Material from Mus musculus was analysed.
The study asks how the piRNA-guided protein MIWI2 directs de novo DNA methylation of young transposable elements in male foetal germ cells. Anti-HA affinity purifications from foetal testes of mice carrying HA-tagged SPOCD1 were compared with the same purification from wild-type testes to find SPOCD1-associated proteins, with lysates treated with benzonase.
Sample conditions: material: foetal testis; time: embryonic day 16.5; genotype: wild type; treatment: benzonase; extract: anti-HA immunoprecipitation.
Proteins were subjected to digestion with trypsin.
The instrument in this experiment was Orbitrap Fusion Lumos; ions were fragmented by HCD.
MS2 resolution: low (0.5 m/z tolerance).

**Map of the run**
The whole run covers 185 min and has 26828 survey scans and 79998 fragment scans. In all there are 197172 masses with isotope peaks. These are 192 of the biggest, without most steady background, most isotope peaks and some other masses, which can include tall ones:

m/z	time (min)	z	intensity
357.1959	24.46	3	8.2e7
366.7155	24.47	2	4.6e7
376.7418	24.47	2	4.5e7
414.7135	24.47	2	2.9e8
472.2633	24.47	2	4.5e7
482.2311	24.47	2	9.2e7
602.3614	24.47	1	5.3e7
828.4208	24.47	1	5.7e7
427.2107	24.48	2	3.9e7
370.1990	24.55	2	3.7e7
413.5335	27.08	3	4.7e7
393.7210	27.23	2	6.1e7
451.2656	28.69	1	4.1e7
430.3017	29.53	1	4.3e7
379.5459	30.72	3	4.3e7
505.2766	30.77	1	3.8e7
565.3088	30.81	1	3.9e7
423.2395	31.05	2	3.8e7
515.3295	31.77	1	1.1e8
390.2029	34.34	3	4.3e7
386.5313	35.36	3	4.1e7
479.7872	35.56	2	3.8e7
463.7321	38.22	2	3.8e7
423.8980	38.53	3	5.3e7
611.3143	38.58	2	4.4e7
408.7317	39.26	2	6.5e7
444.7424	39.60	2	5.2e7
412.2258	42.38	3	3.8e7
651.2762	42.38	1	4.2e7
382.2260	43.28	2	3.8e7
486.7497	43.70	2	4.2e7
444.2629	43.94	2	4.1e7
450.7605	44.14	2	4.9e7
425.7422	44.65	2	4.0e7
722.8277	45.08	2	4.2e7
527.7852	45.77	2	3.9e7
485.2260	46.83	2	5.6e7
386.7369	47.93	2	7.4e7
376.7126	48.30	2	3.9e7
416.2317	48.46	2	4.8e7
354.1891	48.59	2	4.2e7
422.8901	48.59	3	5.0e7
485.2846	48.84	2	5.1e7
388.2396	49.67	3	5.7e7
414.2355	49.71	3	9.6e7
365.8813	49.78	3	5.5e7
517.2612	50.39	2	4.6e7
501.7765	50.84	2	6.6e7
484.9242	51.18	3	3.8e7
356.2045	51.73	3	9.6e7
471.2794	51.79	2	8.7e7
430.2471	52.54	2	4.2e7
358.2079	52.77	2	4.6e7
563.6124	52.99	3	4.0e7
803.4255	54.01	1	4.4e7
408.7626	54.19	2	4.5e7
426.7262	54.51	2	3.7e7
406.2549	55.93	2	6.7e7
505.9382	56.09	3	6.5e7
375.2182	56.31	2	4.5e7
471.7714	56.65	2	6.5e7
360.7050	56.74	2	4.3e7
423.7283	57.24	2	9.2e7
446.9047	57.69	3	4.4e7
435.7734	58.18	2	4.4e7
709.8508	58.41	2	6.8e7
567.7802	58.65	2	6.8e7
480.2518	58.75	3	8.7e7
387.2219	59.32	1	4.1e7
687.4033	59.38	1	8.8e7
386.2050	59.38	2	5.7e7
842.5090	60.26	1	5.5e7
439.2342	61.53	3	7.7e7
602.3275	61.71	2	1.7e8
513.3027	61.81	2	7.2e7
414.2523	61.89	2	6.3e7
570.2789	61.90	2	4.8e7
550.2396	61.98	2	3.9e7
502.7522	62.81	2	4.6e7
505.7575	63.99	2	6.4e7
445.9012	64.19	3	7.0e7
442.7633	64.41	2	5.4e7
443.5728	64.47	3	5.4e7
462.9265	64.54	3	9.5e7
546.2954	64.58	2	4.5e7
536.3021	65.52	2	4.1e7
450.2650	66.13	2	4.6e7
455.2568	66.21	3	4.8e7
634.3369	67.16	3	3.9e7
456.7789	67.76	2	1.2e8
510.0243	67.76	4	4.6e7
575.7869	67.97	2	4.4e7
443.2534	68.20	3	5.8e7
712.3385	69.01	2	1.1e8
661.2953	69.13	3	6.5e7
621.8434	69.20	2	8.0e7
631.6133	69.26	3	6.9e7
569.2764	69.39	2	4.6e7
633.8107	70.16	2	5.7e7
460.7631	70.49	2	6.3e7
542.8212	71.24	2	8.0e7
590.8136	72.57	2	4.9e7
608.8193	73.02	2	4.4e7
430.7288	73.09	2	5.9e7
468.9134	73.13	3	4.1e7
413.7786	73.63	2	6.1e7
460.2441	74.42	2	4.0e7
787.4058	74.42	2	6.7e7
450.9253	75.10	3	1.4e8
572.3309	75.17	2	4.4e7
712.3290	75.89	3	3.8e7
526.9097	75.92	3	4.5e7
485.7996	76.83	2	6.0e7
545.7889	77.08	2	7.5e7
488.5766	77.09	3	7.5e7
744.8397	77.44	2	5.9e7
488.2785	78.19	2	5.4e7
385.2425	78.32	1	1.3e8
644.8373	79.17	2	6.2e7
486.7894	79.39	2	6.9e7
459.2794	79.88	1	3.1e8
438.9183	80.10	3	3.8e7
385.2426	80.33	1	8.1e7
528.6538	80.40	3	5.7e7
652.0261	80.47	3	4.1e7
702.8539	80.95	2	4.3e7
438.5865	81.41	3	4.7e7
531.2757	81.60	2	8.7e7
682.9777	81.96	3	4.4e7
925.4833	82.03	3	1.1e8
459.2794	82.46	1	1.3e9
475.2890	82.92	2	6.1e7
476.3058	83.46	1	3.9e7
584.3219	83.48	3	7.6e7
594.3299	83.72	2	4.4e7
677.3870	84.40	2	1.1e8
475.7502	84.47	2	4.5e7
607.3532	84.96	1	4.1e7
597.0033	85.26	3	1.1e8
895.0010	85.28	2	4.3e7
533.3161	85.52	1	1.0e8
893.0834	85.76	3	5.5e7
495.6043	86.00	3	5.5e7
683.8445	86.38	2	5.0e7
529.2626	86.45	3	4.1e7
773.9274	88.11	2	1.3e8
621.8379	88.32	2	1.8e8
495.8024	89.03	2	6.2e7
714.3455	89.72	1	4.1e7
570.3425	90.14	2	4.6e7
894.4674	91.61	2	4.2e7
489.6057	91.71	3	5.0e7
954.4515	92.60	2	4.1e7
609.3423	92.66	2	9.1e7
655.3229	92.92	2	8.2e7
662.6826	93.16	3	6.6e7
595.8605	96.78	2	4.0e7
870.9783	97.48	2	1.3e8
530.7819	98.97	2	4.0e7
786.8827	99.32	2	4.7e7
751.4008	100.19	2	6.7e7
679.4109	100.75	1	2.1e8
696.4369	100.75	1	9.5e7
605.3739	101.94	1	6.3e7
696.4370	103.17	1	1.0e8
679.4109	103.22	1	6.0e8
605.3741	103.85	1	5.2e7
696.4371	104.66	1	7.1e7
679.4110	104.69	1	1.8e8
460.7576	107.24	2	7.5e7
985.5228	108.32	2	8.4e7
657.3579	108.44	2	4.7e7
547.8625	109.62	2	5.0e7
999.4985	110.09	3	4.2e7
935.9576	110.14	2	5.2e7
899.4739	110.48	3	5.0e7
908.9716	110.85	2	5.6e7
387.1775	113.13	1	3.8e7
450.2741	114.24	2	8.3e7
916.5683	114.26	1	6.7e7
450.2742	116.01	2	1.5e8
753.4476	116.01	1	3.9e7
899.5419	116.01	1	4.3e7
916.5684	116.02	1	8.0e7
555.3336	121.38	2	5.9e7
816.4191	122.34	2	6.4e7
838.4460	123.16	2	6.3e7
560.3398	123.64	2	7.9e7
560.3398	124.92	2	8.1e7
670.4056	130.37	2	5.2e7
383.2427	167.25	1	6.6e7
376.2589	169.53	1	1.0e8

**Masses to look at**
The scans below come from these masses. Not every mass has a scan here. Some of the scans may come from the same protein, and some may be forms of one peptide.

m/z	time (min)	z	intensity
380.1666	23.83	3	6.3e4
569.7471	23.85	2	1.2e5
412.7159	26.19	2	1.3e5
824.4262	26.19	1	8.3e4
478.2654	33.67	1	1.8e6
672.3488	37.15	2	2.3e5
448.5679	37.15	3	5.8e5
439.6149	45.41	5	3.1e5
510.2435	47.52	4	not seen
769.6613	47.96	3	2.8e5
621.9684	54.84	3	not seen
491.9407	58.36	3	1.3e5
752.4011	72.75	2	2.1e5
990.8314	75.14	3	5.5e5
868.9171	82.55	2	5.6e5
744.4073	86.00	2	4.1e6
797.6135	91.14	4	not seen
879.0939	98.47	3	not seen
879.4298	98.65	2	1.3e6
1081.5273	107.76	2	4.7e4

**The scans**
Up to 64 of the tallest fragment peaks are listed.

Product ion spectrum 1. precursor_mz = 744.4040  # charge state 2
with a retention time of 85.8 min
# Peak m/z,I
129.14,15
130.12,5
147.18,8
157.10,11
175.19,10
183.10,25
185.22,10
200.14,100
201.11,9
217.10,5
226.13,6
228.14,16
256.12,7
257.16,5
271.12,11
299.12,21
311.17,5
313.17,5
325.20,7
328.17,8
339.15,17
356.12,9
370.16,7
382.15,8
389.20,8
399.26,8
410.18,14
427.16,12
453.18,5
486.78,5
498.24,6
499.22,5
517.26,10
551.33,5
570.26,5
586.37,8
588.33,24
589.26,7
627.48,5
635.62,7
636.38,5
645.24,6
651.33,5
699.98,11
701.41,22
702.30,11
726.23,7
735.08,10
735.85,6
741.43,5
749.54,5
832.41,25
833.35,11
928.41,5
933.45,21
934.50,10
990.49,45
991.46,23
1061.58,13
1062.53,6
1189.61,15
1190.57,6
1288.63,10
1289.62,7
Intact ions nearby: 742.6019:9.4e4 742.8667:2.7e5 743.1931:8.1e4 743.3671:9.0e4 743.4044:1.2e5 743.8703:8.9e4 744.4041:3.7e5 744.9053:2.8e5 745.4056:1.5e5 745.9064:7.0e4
Top candidate: AQVGAAGTMLAQTLR (prob. 99%)
Assigned peaks:
157.10	y1-H2O
175.19	y1
183.10	b2-NH3
200.14	b2
271.12	a3 or y2-NH3
299.12	b3
328.17	a4
339.15	b4-NH3
356.12	b4
389.20	y3
399.26	a5
410.18	b5-NH3
427.16	b5
498.24	b6
517.26	y4
570.26	y5-H2O
586.37	y12-H2O^2
588.33	y5
589.26	y5 isotope
699.98	y14-H2O^2
701.41	y6
702.30	y6 isotope
832.41	y7
833.35	y7 isotope
933.45	y8
934.50	y8 isotope
990.49	y9
991.46	y9 isotope
1061.58	y10
1062.53	y10 isotope
1189.61	y12
1190.57	y12 isotope
1288.63	y13
1289.62	y13 isotope

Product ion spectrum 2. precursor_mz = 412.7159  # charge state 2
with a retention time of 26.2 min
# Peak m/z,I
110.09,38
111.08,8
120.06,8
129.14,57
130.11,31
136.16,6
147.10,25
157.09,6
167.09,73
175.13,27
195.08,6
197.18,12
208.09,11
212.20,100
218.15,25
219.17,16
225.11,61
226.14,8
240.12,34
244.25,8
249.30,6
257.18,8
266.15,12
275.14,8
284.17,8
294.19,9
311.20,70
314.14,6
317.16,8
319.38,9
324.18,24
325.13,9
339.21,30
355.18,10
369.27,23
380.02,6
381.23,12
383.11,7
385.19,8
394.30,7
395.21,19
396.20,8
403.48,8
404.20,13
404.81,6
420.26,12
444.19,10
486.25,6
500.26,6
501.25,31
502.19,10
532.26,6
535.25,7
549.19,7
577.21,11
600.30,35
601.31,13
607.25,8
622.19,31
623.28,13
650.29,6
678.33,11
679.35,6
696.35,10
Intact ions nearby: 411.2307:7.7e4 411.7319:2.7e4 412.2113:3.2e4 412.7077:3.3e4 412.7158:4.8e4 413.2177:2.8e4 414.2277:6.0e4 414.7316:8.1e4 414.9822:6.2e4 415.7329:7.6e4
Top candidate: SHVGPEAK (prob. 99%)
Assigned peaks:
110.09	imm(H)
129.14	y1-H2O
147.10	y1
197.18	a2
218.15	y2
225.11	b2
324.18	b3
369.27	y7^2
381.23	b4
444.19	y4
501.25	y5
502.19	y5 isotope
600.30	y6
601.31	y6 isotope
607.25	b6
650.29	a7
678.33	b7
679.35	b7 isotope

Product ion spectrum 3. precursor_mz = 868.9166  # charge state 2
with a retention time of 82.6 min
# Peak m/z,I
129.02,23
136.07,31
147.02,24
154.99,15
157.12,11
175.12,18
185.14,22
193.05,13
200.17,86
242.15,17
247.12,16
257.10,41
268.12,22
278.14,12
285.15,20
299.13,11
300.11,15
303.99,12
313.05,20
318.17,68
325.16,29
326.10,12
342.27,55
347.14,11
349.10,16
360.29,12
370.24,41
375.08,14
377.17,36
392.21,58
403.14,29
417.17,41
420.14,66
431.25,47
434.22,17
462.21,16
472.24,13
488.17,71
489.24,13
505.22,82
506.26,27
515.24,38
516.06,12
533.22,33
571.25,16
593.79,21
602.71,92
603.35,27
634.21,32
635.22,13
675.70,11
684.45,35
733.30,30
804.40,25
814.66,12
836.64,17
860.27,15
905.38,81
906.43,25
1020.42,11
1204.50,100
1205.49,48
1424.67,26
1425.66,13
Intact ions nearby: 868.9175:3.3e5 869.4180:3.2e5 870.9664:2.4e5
Top candidate: GAALGYPSDTAVQEMAR (prob. 99%)
Assigned peaks:
129.02	b2
136.07	imm(Y)
157.12	y1-H2O
175.12	y1
200.17	b3
285.15	a4
313.05	b4
370.24	b5
377.17	y3
488.17	y4-H2O
489.24	y4-H2O isotope
505.22	a6
515.24	b6-H2O
516.06	b6-H2O isotope
533.22	b6
593.79	y11-H2O^2
602.71	y11^2
634.21	y5
635.22	y5 isotope
684.45	y12^2
733.30	y6
804.40	y7
905.38	y8
906.43	y8 isotope
1020.42	y9
1204.50	y11
1205.49	y11 isotope
1424.67	y13
1425.66	y13 isotope

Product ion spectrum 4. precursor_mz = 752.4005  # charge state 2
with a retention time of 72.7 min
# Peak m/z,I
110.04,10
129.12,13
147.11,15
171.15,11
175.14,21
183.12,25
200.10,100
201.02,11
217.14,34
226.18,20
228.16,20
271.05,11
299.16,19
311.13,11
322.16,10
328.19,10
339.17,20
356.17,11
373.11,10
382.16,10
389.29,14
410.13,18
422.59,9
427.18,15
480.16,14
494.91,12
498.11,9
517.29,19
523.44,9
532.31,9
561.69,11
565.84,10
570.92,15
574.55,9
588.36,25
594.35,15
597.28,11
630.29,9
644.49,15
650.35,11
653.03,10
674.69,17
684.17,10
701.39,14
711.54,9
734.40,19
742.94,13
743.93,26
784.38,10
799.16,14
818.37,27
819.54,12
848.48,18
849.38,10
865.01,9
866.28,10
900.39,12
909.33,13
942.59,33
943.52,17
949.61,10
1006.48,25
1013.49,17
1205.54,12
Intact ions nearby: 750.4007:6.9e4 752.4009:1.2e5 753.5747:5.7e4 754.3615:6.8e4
Compared with scan 1, this peptide measures about 15.99 Da heavier. Shared peaks include scan 1's b4, b5, b6, y1, y3, y4, y5 and y6. Shifted by that mass: scan 1's y7 to 848.48, y8 to 949.61, y9 to 1006.48, y12 to 1205.54.
Top candidate: AQVGAAGTM(ox)LAQTLR (prob. 99%)
Assigned peaks:
175.14	y1
183.12	b2-NH3
200.10	b2
299.16	b3
328.19	a4
339.17	b4-NH3
356.17	b4
389.29	y3
410.13	b5-NH3
427.18	b5
480.16	b6-H2O
498.11	b6
517.29	y4
588.36	y5
653.03	y13^2
701.39	y6
848.48	y7
849.38	y7 isotope
949.61	y8
1006.48	y9
1205.54	y12

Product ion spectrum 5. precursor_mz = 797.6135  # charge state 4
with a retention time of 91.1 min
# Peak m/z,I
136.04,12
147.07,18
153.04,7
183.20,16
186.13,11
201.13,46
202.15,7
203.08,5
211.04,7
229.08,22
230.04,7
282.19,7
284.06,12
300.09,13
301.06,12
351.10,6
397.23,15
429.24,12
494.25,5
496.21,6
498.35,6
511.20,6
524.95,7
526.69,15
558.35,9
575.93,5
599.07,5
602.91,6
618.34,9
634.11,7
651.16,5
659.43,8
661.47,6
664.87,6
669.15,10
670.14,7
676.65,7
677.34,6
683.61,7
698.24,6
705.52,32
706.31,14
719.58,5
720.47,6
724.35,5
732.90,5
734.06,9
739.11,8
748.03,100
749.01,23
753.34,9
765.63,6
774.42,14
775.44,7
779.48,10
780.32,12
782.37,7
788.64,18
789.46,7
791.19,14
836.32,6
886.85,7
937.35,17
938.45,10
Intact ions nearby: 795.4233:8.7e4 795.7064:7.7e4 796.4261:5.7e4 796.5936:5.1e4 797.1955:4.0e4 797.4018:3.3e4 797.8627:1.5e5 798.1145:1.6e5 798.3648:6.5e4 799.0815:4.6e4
Top candidate: EVANDPAGPHNEYEGIPMAEEYDYVHLK (prob. 99%)
Assigned peaks:
136.04	imm(Y)
147.07	y1
201.13	a2
211.04	b2-H2O
229.08	b2
282.19	b3-H2O
300.09	b3
397.23	y3
496.21	y4
511.20	b5-H2O
659.43	y5
734.06	y18^3
748.03	y12^2
753.34	b14-H2O^2
774.42	y6
775.44	y6 isotope
791.19	b15^2
937.35	y7
938.45	y7 isotope

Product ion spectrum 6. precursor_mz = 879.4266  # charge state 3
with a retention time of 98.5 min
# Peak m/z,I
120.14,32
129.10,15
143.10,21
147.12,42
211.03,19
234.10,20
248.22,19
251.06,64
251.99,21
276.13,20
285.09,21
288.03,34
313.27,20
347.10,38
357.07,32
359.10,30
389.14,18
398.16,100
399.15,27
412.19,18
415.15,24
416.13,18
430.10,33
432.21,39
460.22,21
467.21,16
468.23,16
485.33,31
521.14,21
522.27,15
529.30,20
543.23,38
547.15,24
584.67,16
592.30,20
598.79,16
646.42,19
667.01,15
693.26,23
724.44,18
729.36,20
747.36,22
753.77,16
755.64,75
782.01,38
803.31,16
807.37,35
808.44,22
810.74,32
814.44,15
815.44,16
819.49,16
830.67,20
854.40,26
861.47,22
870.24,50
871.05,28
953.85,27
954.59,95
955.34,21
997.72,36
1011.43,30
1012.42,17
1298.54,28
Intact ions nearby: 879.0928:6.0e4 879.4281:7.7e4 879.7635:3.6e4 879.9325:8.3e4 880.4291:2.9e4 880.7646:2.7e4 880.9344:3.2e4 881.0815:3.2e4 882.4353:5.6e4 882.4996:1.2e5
Top candidate: AADGDLVSPATQPC(cam)AVLDSFKETSR selected as M+1 (prob. 90%)
Assigned peaks:
120.14	imm(F)
143.10	b2
412.19	b5-H2O
430.10	b5
485.33	y8^2
543.23	b6
729.36	b8
755.64	y13^2
819.49	y14^2
854.40	y7
870.24	y15^2
953.85	y17^2
997.72	y18^2

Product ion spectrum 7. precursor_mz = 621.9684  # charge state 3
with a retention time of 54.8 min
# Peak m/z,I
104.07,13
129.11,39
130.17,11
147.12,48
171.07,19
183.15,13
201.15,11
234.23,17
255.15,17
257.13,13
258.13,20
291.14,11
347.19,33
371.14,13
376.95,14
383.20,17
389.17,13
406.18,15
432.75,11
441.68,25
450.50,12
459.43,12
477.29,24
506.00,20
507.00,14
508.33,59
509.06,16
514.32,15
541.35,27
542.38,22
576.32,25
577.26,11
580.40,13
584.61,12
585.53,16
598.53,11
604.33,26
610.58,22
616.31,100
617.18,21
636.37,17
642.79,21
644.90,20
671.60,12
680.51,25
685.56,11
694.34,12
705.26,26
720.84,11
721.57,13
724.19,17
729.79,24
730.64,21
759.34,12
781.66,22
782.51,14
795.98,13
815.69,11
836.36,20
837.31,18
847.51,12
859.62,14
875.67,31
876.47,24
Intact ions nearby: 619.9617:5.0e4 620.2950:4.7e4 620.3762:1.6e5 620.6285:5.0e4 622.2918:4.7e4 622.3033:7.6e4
Top candidate: QLRDKEEEMEVAMQK (prob. 98%)
Assigned peaks:
104.07	imm(M)
129.11	y1-H2O
147.12	y1
257.13	y2-H2O or b4^2
258.13	y2-NH3
389.17	y3-NH3
406.18	y3
450.50	b7^2
477.29	y4
576.32	y5
577.26	y5 isotope
580.40	b9^2
616.31	p-H2O^3
644.90	b10^2
694.34	b11^2
705.26	y6
729.79	b12^2
836.36	y7
859.62	b14^2 or y14-H2O^2

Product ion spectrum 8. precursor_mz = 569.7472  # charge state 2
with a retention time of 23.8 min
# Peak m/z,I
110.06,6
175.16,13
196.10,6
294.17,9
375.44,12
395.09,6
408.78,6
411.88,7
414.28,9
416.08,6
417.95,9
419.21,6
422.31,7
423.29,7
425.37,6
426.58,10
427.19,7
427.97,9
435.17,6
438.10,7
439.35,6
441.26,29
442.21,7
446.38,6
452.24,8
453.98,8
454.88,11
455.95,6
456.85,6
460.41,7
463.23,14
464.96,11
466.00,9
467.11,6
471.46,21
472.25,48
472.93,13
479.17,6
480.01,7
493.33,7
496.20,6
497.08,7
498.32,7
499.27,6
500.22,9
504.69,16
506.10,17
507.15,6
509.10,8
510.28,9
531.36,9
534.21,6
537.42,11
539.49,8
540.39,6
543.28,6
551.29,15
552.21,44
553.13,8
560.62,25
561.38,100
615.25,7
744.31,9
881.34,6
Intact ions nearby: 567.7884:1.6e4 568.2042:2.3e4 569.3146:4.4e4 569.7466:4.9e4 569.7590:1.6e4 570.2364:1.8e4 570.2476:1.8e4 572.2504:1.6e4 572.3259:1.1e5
Top candidate: QEHEDSTHR (prob. 99%)
Assigned peaks:
110.06	imm(H)
175.16	y1
294.17	y2-H2O
414.28	b7^2
441.26	y7^2
496.20	a4
500.22	y4
506.10	b4-H2O or y8^2
560.62	p-H2O^2
615.25	y5
744.31	y6
881.34	y7

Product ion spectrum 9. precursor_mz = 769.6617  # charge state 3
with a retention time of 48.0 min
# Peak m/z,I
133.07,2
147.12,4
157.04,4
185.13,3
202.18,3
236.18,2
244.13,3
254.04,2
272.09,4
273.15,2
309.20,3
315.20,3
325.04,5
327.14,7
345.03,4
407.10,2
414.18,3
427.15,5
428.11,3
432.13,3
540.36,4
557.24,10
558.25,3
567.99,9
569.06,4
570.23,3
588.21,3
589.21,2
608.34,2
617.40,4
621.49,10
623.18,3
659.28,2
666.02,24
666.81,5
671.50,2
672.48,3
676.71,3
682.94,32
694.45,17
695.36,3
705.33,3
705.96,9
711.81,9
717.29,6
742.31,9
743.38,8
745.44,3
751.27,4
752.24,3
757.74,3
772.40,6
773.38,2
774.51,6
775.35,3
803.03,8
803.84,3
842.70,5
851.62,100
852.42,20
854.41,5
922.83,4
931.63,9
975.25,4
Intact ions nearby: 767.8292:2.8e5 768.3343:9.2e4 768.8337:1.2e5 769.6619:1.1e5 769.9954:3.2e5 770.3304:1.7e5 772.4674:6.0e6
Top candidate: SSSPSC(cam)PGC(cam)GPPGPGAHC(cam)PSTPR (prob. 99%)
Assigned peaks:
147.12	a2
272.09	y2
557.24	y5
558.25	y5 isotope
567.99	y17^3
588.21	b6-H2O
617.40	y12^2
621.49	y18^3
666.02	y13^2
682.94	b15-H2O^2 or y20^3
694.45	y14^2
711.81	y21^3
717.29	y6
742.31	b8-H2O
774.51	y15^2
803.03	y16^2
851.62	y17^2
854.41	y7
931.63	y18^2

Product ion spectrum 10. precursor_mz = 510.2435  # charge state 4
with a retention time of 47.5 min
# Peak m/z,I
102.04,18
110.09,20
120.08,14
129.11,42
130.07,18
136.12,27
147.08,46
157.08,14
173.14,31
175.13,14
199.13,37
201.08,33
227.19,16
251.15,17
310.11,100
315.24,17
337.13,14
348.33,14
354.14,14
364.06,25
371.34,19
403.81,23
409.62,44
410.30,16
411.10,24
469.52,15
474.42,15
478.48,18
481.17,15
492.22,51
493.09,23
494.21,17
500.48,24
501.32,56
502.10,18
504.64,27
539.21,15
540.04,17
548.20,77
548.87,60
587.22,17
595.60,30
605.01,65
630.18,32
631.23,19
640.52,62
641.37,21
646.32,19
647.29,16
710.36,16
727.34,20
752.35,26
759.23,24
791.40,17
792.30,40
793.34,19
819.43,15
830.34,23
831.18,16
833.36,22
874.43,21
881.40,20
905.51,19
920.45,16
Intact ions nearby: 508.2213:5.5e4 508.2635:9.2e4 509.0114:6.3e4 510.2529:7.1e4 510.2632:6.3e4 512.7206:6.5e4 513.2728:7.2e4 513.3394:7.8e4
Top candidate: HSEM(ox)EEAIGTVKDKYER (prob. 99%)
Assigned peaks:
110.09	imm(H)
136.12	imm(Y)
157.08	y1-H2O
175.13	y1
251.15	b4^2
354.14	b3
403.81	y10^3
469.52	y7^2
548.20	y9^2
605.01	y10^2
630.18	b5
640.52	y11^2
710.36	y5
759.23	b6
830.34	b7

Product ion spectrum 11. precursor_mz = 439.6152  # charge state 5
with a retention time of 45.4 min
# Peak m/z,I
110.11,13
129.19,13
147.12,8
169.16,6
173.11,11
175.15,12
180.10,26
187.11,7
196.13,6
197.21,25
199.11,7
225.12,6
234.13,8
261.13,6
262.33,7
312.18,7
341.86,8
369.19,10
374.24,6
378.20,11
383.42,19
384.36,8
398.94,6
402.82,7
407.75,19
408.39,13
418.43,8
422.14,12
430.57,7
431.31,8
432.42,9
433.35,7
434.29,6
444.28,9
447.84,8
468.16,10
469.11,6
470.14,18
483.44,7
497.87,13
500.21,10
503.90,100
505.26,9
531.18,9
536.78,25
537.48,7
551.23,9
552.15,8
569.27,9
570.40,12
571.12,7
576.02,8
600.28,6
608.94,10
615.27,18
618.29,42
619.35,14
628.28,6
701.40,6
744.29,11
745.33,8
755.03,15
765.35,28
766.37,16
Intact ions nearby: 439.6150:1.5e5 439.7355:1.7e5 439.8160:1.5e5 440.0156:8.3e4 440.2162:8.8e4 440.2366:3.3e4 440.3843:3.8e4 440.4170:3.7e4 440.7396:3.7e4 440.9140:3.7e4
Relative to scan 8, the neutral mass is about 1055.56 Da heavier. Shared peaks include that scan's y1, y4, y5 and y6.
Top candidate: QLEDTVTLRQEHEDSTHR (prob. 99%)
Assigned peaks:
110.11	imm(H)
175.15	y1
225.12	b2-NH3
312.18	y2
468.16	b4-H2O
470.14	y11^3
500.21	y4
503.90	y12^3
536.78	y13^3
569.27	b5-H2O
608.94	y15^3
615.27	y5
744.29	y6
755.03	y12^2

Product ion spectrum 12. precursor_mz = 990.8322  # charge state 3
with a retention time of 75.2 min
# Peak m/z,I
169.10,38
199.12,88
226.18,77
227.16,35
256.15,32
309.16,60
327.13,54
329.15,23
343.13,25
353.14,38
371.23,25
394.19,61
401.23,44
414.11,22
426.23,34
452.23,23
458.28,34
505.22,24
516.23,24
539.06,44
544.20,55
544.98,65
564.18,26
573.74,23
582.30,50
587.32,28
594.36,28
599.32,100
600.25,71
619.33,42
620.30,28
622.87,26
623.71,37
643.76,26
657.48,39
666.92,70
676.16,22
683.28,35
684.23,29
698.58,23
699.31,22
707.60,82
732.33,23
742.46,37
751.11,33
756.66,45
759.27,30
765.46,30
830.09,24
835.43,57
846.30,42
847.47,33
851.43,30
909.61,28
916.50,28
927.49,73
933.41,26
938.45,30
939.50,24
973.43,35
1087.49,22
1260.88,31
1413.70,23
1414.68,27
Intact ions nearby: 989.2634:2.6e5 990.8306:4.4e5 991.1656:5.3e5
Top candidate: LLPAGPAPKPSLC(cam)PASPTQPGSSC(cam)PTPER (prob. 90%)
Assigned peaks:
199.12	a2
401.23	y3
452.23	b5
544.20	y10^2
599.32	y5
699.31	b8-H2O
707.60	y13^2
751.11	y14^2
759.27	y6
846.30	y7
916.50	y8-NH3
933.41	y8
1087.49	y10
1413.70	y13

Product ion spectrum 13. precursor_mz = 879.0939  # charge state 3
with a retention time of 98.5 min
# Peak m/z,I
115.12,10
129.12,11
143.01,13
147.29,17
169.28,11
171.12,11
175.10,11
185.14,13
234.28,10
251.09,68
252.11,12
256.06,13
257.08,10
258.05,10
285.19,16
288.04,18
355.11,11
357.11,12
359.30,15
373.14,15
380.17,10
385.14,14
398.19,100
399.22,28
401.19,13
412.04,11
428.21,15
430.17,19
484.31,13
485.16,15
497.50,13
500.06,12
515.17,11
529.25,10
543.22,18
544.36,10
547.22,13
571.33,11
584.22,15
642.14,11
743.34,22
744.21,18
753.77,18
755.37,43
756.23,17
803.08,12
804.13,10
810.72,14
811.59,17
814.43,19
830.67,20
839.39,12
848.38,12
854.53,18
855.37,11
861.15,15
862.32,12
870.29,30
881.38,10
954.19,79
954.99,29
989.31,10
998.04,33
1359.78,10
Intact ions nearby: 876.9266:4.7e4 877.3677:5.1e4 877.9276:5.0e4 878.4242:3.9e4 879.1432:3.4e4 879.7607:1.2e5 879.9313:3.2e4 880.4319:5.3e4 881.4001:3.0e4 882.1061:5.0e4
Top candidate: AADGDLVSPATQPC(cam)AVLDSFKETSR (prob. 98%)
Assigned peaks:
115.12	a2
143.01	b2
175.10	y1
258.05	b3
430.17	b5
543.22	b6
642.14	b7
755.37	y13^2
854.53	y7
855.37	y7 isotope
870.29	y15^2
954.19	y17^2

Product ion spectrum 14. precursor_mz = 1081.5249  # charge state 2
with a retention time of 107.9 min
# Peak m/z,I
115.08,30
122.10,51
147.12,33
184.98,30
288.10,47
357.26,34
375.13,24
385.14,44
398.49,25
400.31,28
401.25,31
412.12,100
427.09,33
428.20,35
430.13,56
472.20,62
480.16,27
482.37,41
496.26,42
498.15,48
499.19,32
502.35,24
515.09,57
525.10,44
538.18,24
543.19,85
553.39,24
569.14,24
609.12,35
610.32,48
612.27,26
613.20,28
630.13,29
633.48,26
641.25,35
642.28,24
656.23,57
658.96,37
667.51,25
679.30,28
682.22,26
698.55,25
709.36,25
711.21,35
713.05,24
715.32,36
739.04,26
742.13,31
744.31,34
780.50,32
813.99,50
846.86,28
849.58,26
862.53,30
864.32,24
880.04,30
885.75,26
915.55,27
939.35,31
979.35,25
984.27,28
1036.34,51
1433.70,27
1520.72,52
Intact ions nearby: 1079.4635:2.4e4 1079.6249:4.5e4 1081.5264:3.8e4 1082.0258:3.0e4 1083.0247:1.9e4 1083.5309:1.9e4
Compared with scan 13, the neutral mass is about 473.22 Da lighter. Recurring here: scan 13's b5, b6 and b7. Moved by the same mass, divided by the ion's charge: scan 13's y15^2 to 633.48 (y11^2 here).
Top candidate: AADGDLVSPATQPC(cam)AVLDSFK (prob. 99%)
Assigned peaks:
115.08	a2
147.12	y1
412.12	b5-H2O
430.13	b5
496.26	y4
543.19	b6
633.48	y11^2
642.28	b7
711.21	b8-H2O
915.55	y17-H2O^2
939.35	y8
1036.34	y9
1433.70	y13
1520.72	y14

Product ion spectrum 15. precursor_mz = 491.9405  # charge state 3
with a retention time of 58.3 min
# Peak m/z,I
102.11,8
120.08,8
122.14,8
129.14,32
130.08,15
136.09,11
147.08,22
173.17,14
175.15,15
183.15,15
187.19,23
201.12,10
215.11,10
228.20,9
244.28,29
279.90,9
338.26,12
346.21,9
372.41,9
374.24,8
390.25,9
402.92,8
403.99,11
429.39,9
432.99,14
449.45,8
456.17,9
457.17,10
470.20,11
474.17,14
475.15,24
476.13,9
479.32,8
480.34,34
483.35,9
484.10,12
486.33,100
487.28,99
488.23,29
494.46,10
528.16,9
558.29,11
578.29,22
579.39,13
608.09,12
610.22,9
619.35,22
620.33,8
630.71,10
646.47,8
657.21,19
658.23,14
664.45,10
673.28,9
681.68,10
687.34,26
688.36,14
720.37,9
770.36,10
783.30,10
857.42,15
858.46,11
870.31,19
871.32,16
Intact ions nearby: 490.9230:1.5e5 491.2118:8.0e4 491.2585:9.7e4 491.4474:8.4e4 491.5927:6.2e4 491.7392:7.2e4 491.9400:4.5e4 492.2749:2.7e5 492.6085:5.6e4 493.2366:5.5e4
Top candidate: QMERELEALKVK (prob. 99%)
Assigned peaks:
129.14	y1-H2O
147.08	y1
374.24	y3
494.46	b8^2
528.16	b4-NH3
558.29	y5
608.09	y10^2
657.21	b5-NH3
664.45	b11^2 or y11-H2O^2
673.28	y11^2
687.34	y6
688.36	y6 isotope

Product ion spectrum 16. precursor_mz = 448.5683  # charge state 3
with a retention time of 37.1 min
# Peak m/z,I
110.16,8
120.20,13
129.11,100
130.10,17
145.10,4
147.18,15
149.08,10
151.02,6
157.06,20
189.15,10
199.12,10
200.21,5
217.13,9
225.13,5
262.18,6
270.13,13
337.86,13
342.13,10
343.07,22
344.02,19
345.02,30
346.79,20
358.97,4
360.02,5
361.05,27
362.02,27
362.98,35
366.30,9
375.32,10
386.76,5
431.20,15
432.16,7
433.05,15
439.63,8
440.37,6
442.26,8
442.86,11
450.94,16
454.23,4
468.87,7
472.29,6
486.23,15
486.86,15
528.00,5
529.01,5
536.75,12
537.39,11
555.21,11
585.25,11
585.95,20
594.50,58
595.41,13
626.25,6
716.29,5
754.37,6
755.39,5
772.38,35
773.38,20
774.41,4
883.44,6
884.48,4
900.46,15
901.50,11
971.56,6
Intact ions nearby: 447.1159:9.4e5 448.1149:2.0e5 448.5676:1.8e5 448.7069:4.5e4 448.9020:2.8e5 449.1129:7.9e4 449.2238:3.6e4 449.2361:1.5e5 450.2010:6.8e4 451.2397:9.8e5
Top candidate: GVDTAQGSRPLDK (prob. 99%)
Assigned peaks:
129.11	a2 or y1-H2O
147.18	y1
157.06	b2
262.18	y2
375.32	y3
386.76	y7^2
442.86	p-H2O^3
450.94	y8^2
454.23	y4-H2O
472.29	y4
486.23	y9^2
536.75	y10^2
594.50	y11^2
716.29	b8
754.37	y7-H2O
772.38	y7
773.38	y7 isotope
883.44	y8-NH3
884.48	y8-NH3 isotope
900.46	y8
971.56	y9

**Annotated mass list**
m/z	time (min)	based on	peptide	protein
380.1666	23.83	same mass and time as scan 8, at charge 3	QEHEDSTHR	Cdc42bpb
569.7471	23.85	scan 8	QEHEDSTHR	Cdc42bpb
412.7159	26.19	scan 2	SHVGPEAK	Klhdc4
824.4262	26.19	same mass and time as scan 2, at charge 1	SHVGPEAK	Klhdc4
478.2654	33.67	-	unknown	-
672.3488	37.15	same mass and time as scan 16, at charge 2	GVDTAQGSRPLDK	Efs
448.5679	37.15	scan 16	GVDTAQGSRPLDK	Efs
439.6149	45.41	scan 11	QLEDTVTLRQEHEDSTHR	Cdc42bpb
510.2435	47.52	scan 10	HSEM(ox)EEAIGTVKDKYER	Cdc42bpb
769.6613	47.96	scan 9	SSSPSC(cam)PGC(cam)GPPGPGAHC(cam)PSTPR	Nt5dc2
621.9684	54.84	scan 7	QLRDKEEEMEVAMQK	Cdc42bpb
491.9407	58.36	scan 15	QMERELEALKVK	Cdc42bpb
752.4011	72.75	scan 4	AQVGAAGTM(ox)LAQTLR	Efs
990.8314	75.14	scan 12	LLPAGPAPKPSLC(cam)PASPTQPGSSC(cam)PTPER	Efs
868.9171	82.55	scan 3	GAALGYPSDTAVQEMAR	Efs
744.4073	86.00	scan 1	AQVGAAGTMLAQTLR	Efs
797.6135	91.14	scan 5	EVANDPAGPHNEYEGIPMAEEYDYVHLK	Efs
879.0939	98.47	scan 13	AADGDLVSPATQPC(cam)AVLDSFKETSR	Txlng
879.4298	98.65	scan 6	AADGDLVSPATQPC(cam)AVLDSFKETSR selected as M+1	Txlng
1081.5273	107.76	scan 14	AADGDLVSPATQPC(cam)AVLDSFK	Txlng

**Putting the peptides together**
- Scans 1, 3, 4, 5, 12 and 16: 5 peptides of Embryonal Fyn-associated substrate (Efs, Q64355). These scans cover residues 65-93, 359-399, 501-515 and 523-539 of its 560 residues.
- Scans 6, 13 and 14: 2 peptides of Gamma-taxilin (Txlng, Q8BHN1). These scans cover residues 463-487 of its 524 residues.
- Scans 7, 8, 10, 11 and 15: 5 peptides of Serine/threonine-protein kinase MRCK beta (Cdc42bpb, Q7TT50). These scans cover residues 510-527, 597-611, 656-667 and 748-764 of its 1713 residues.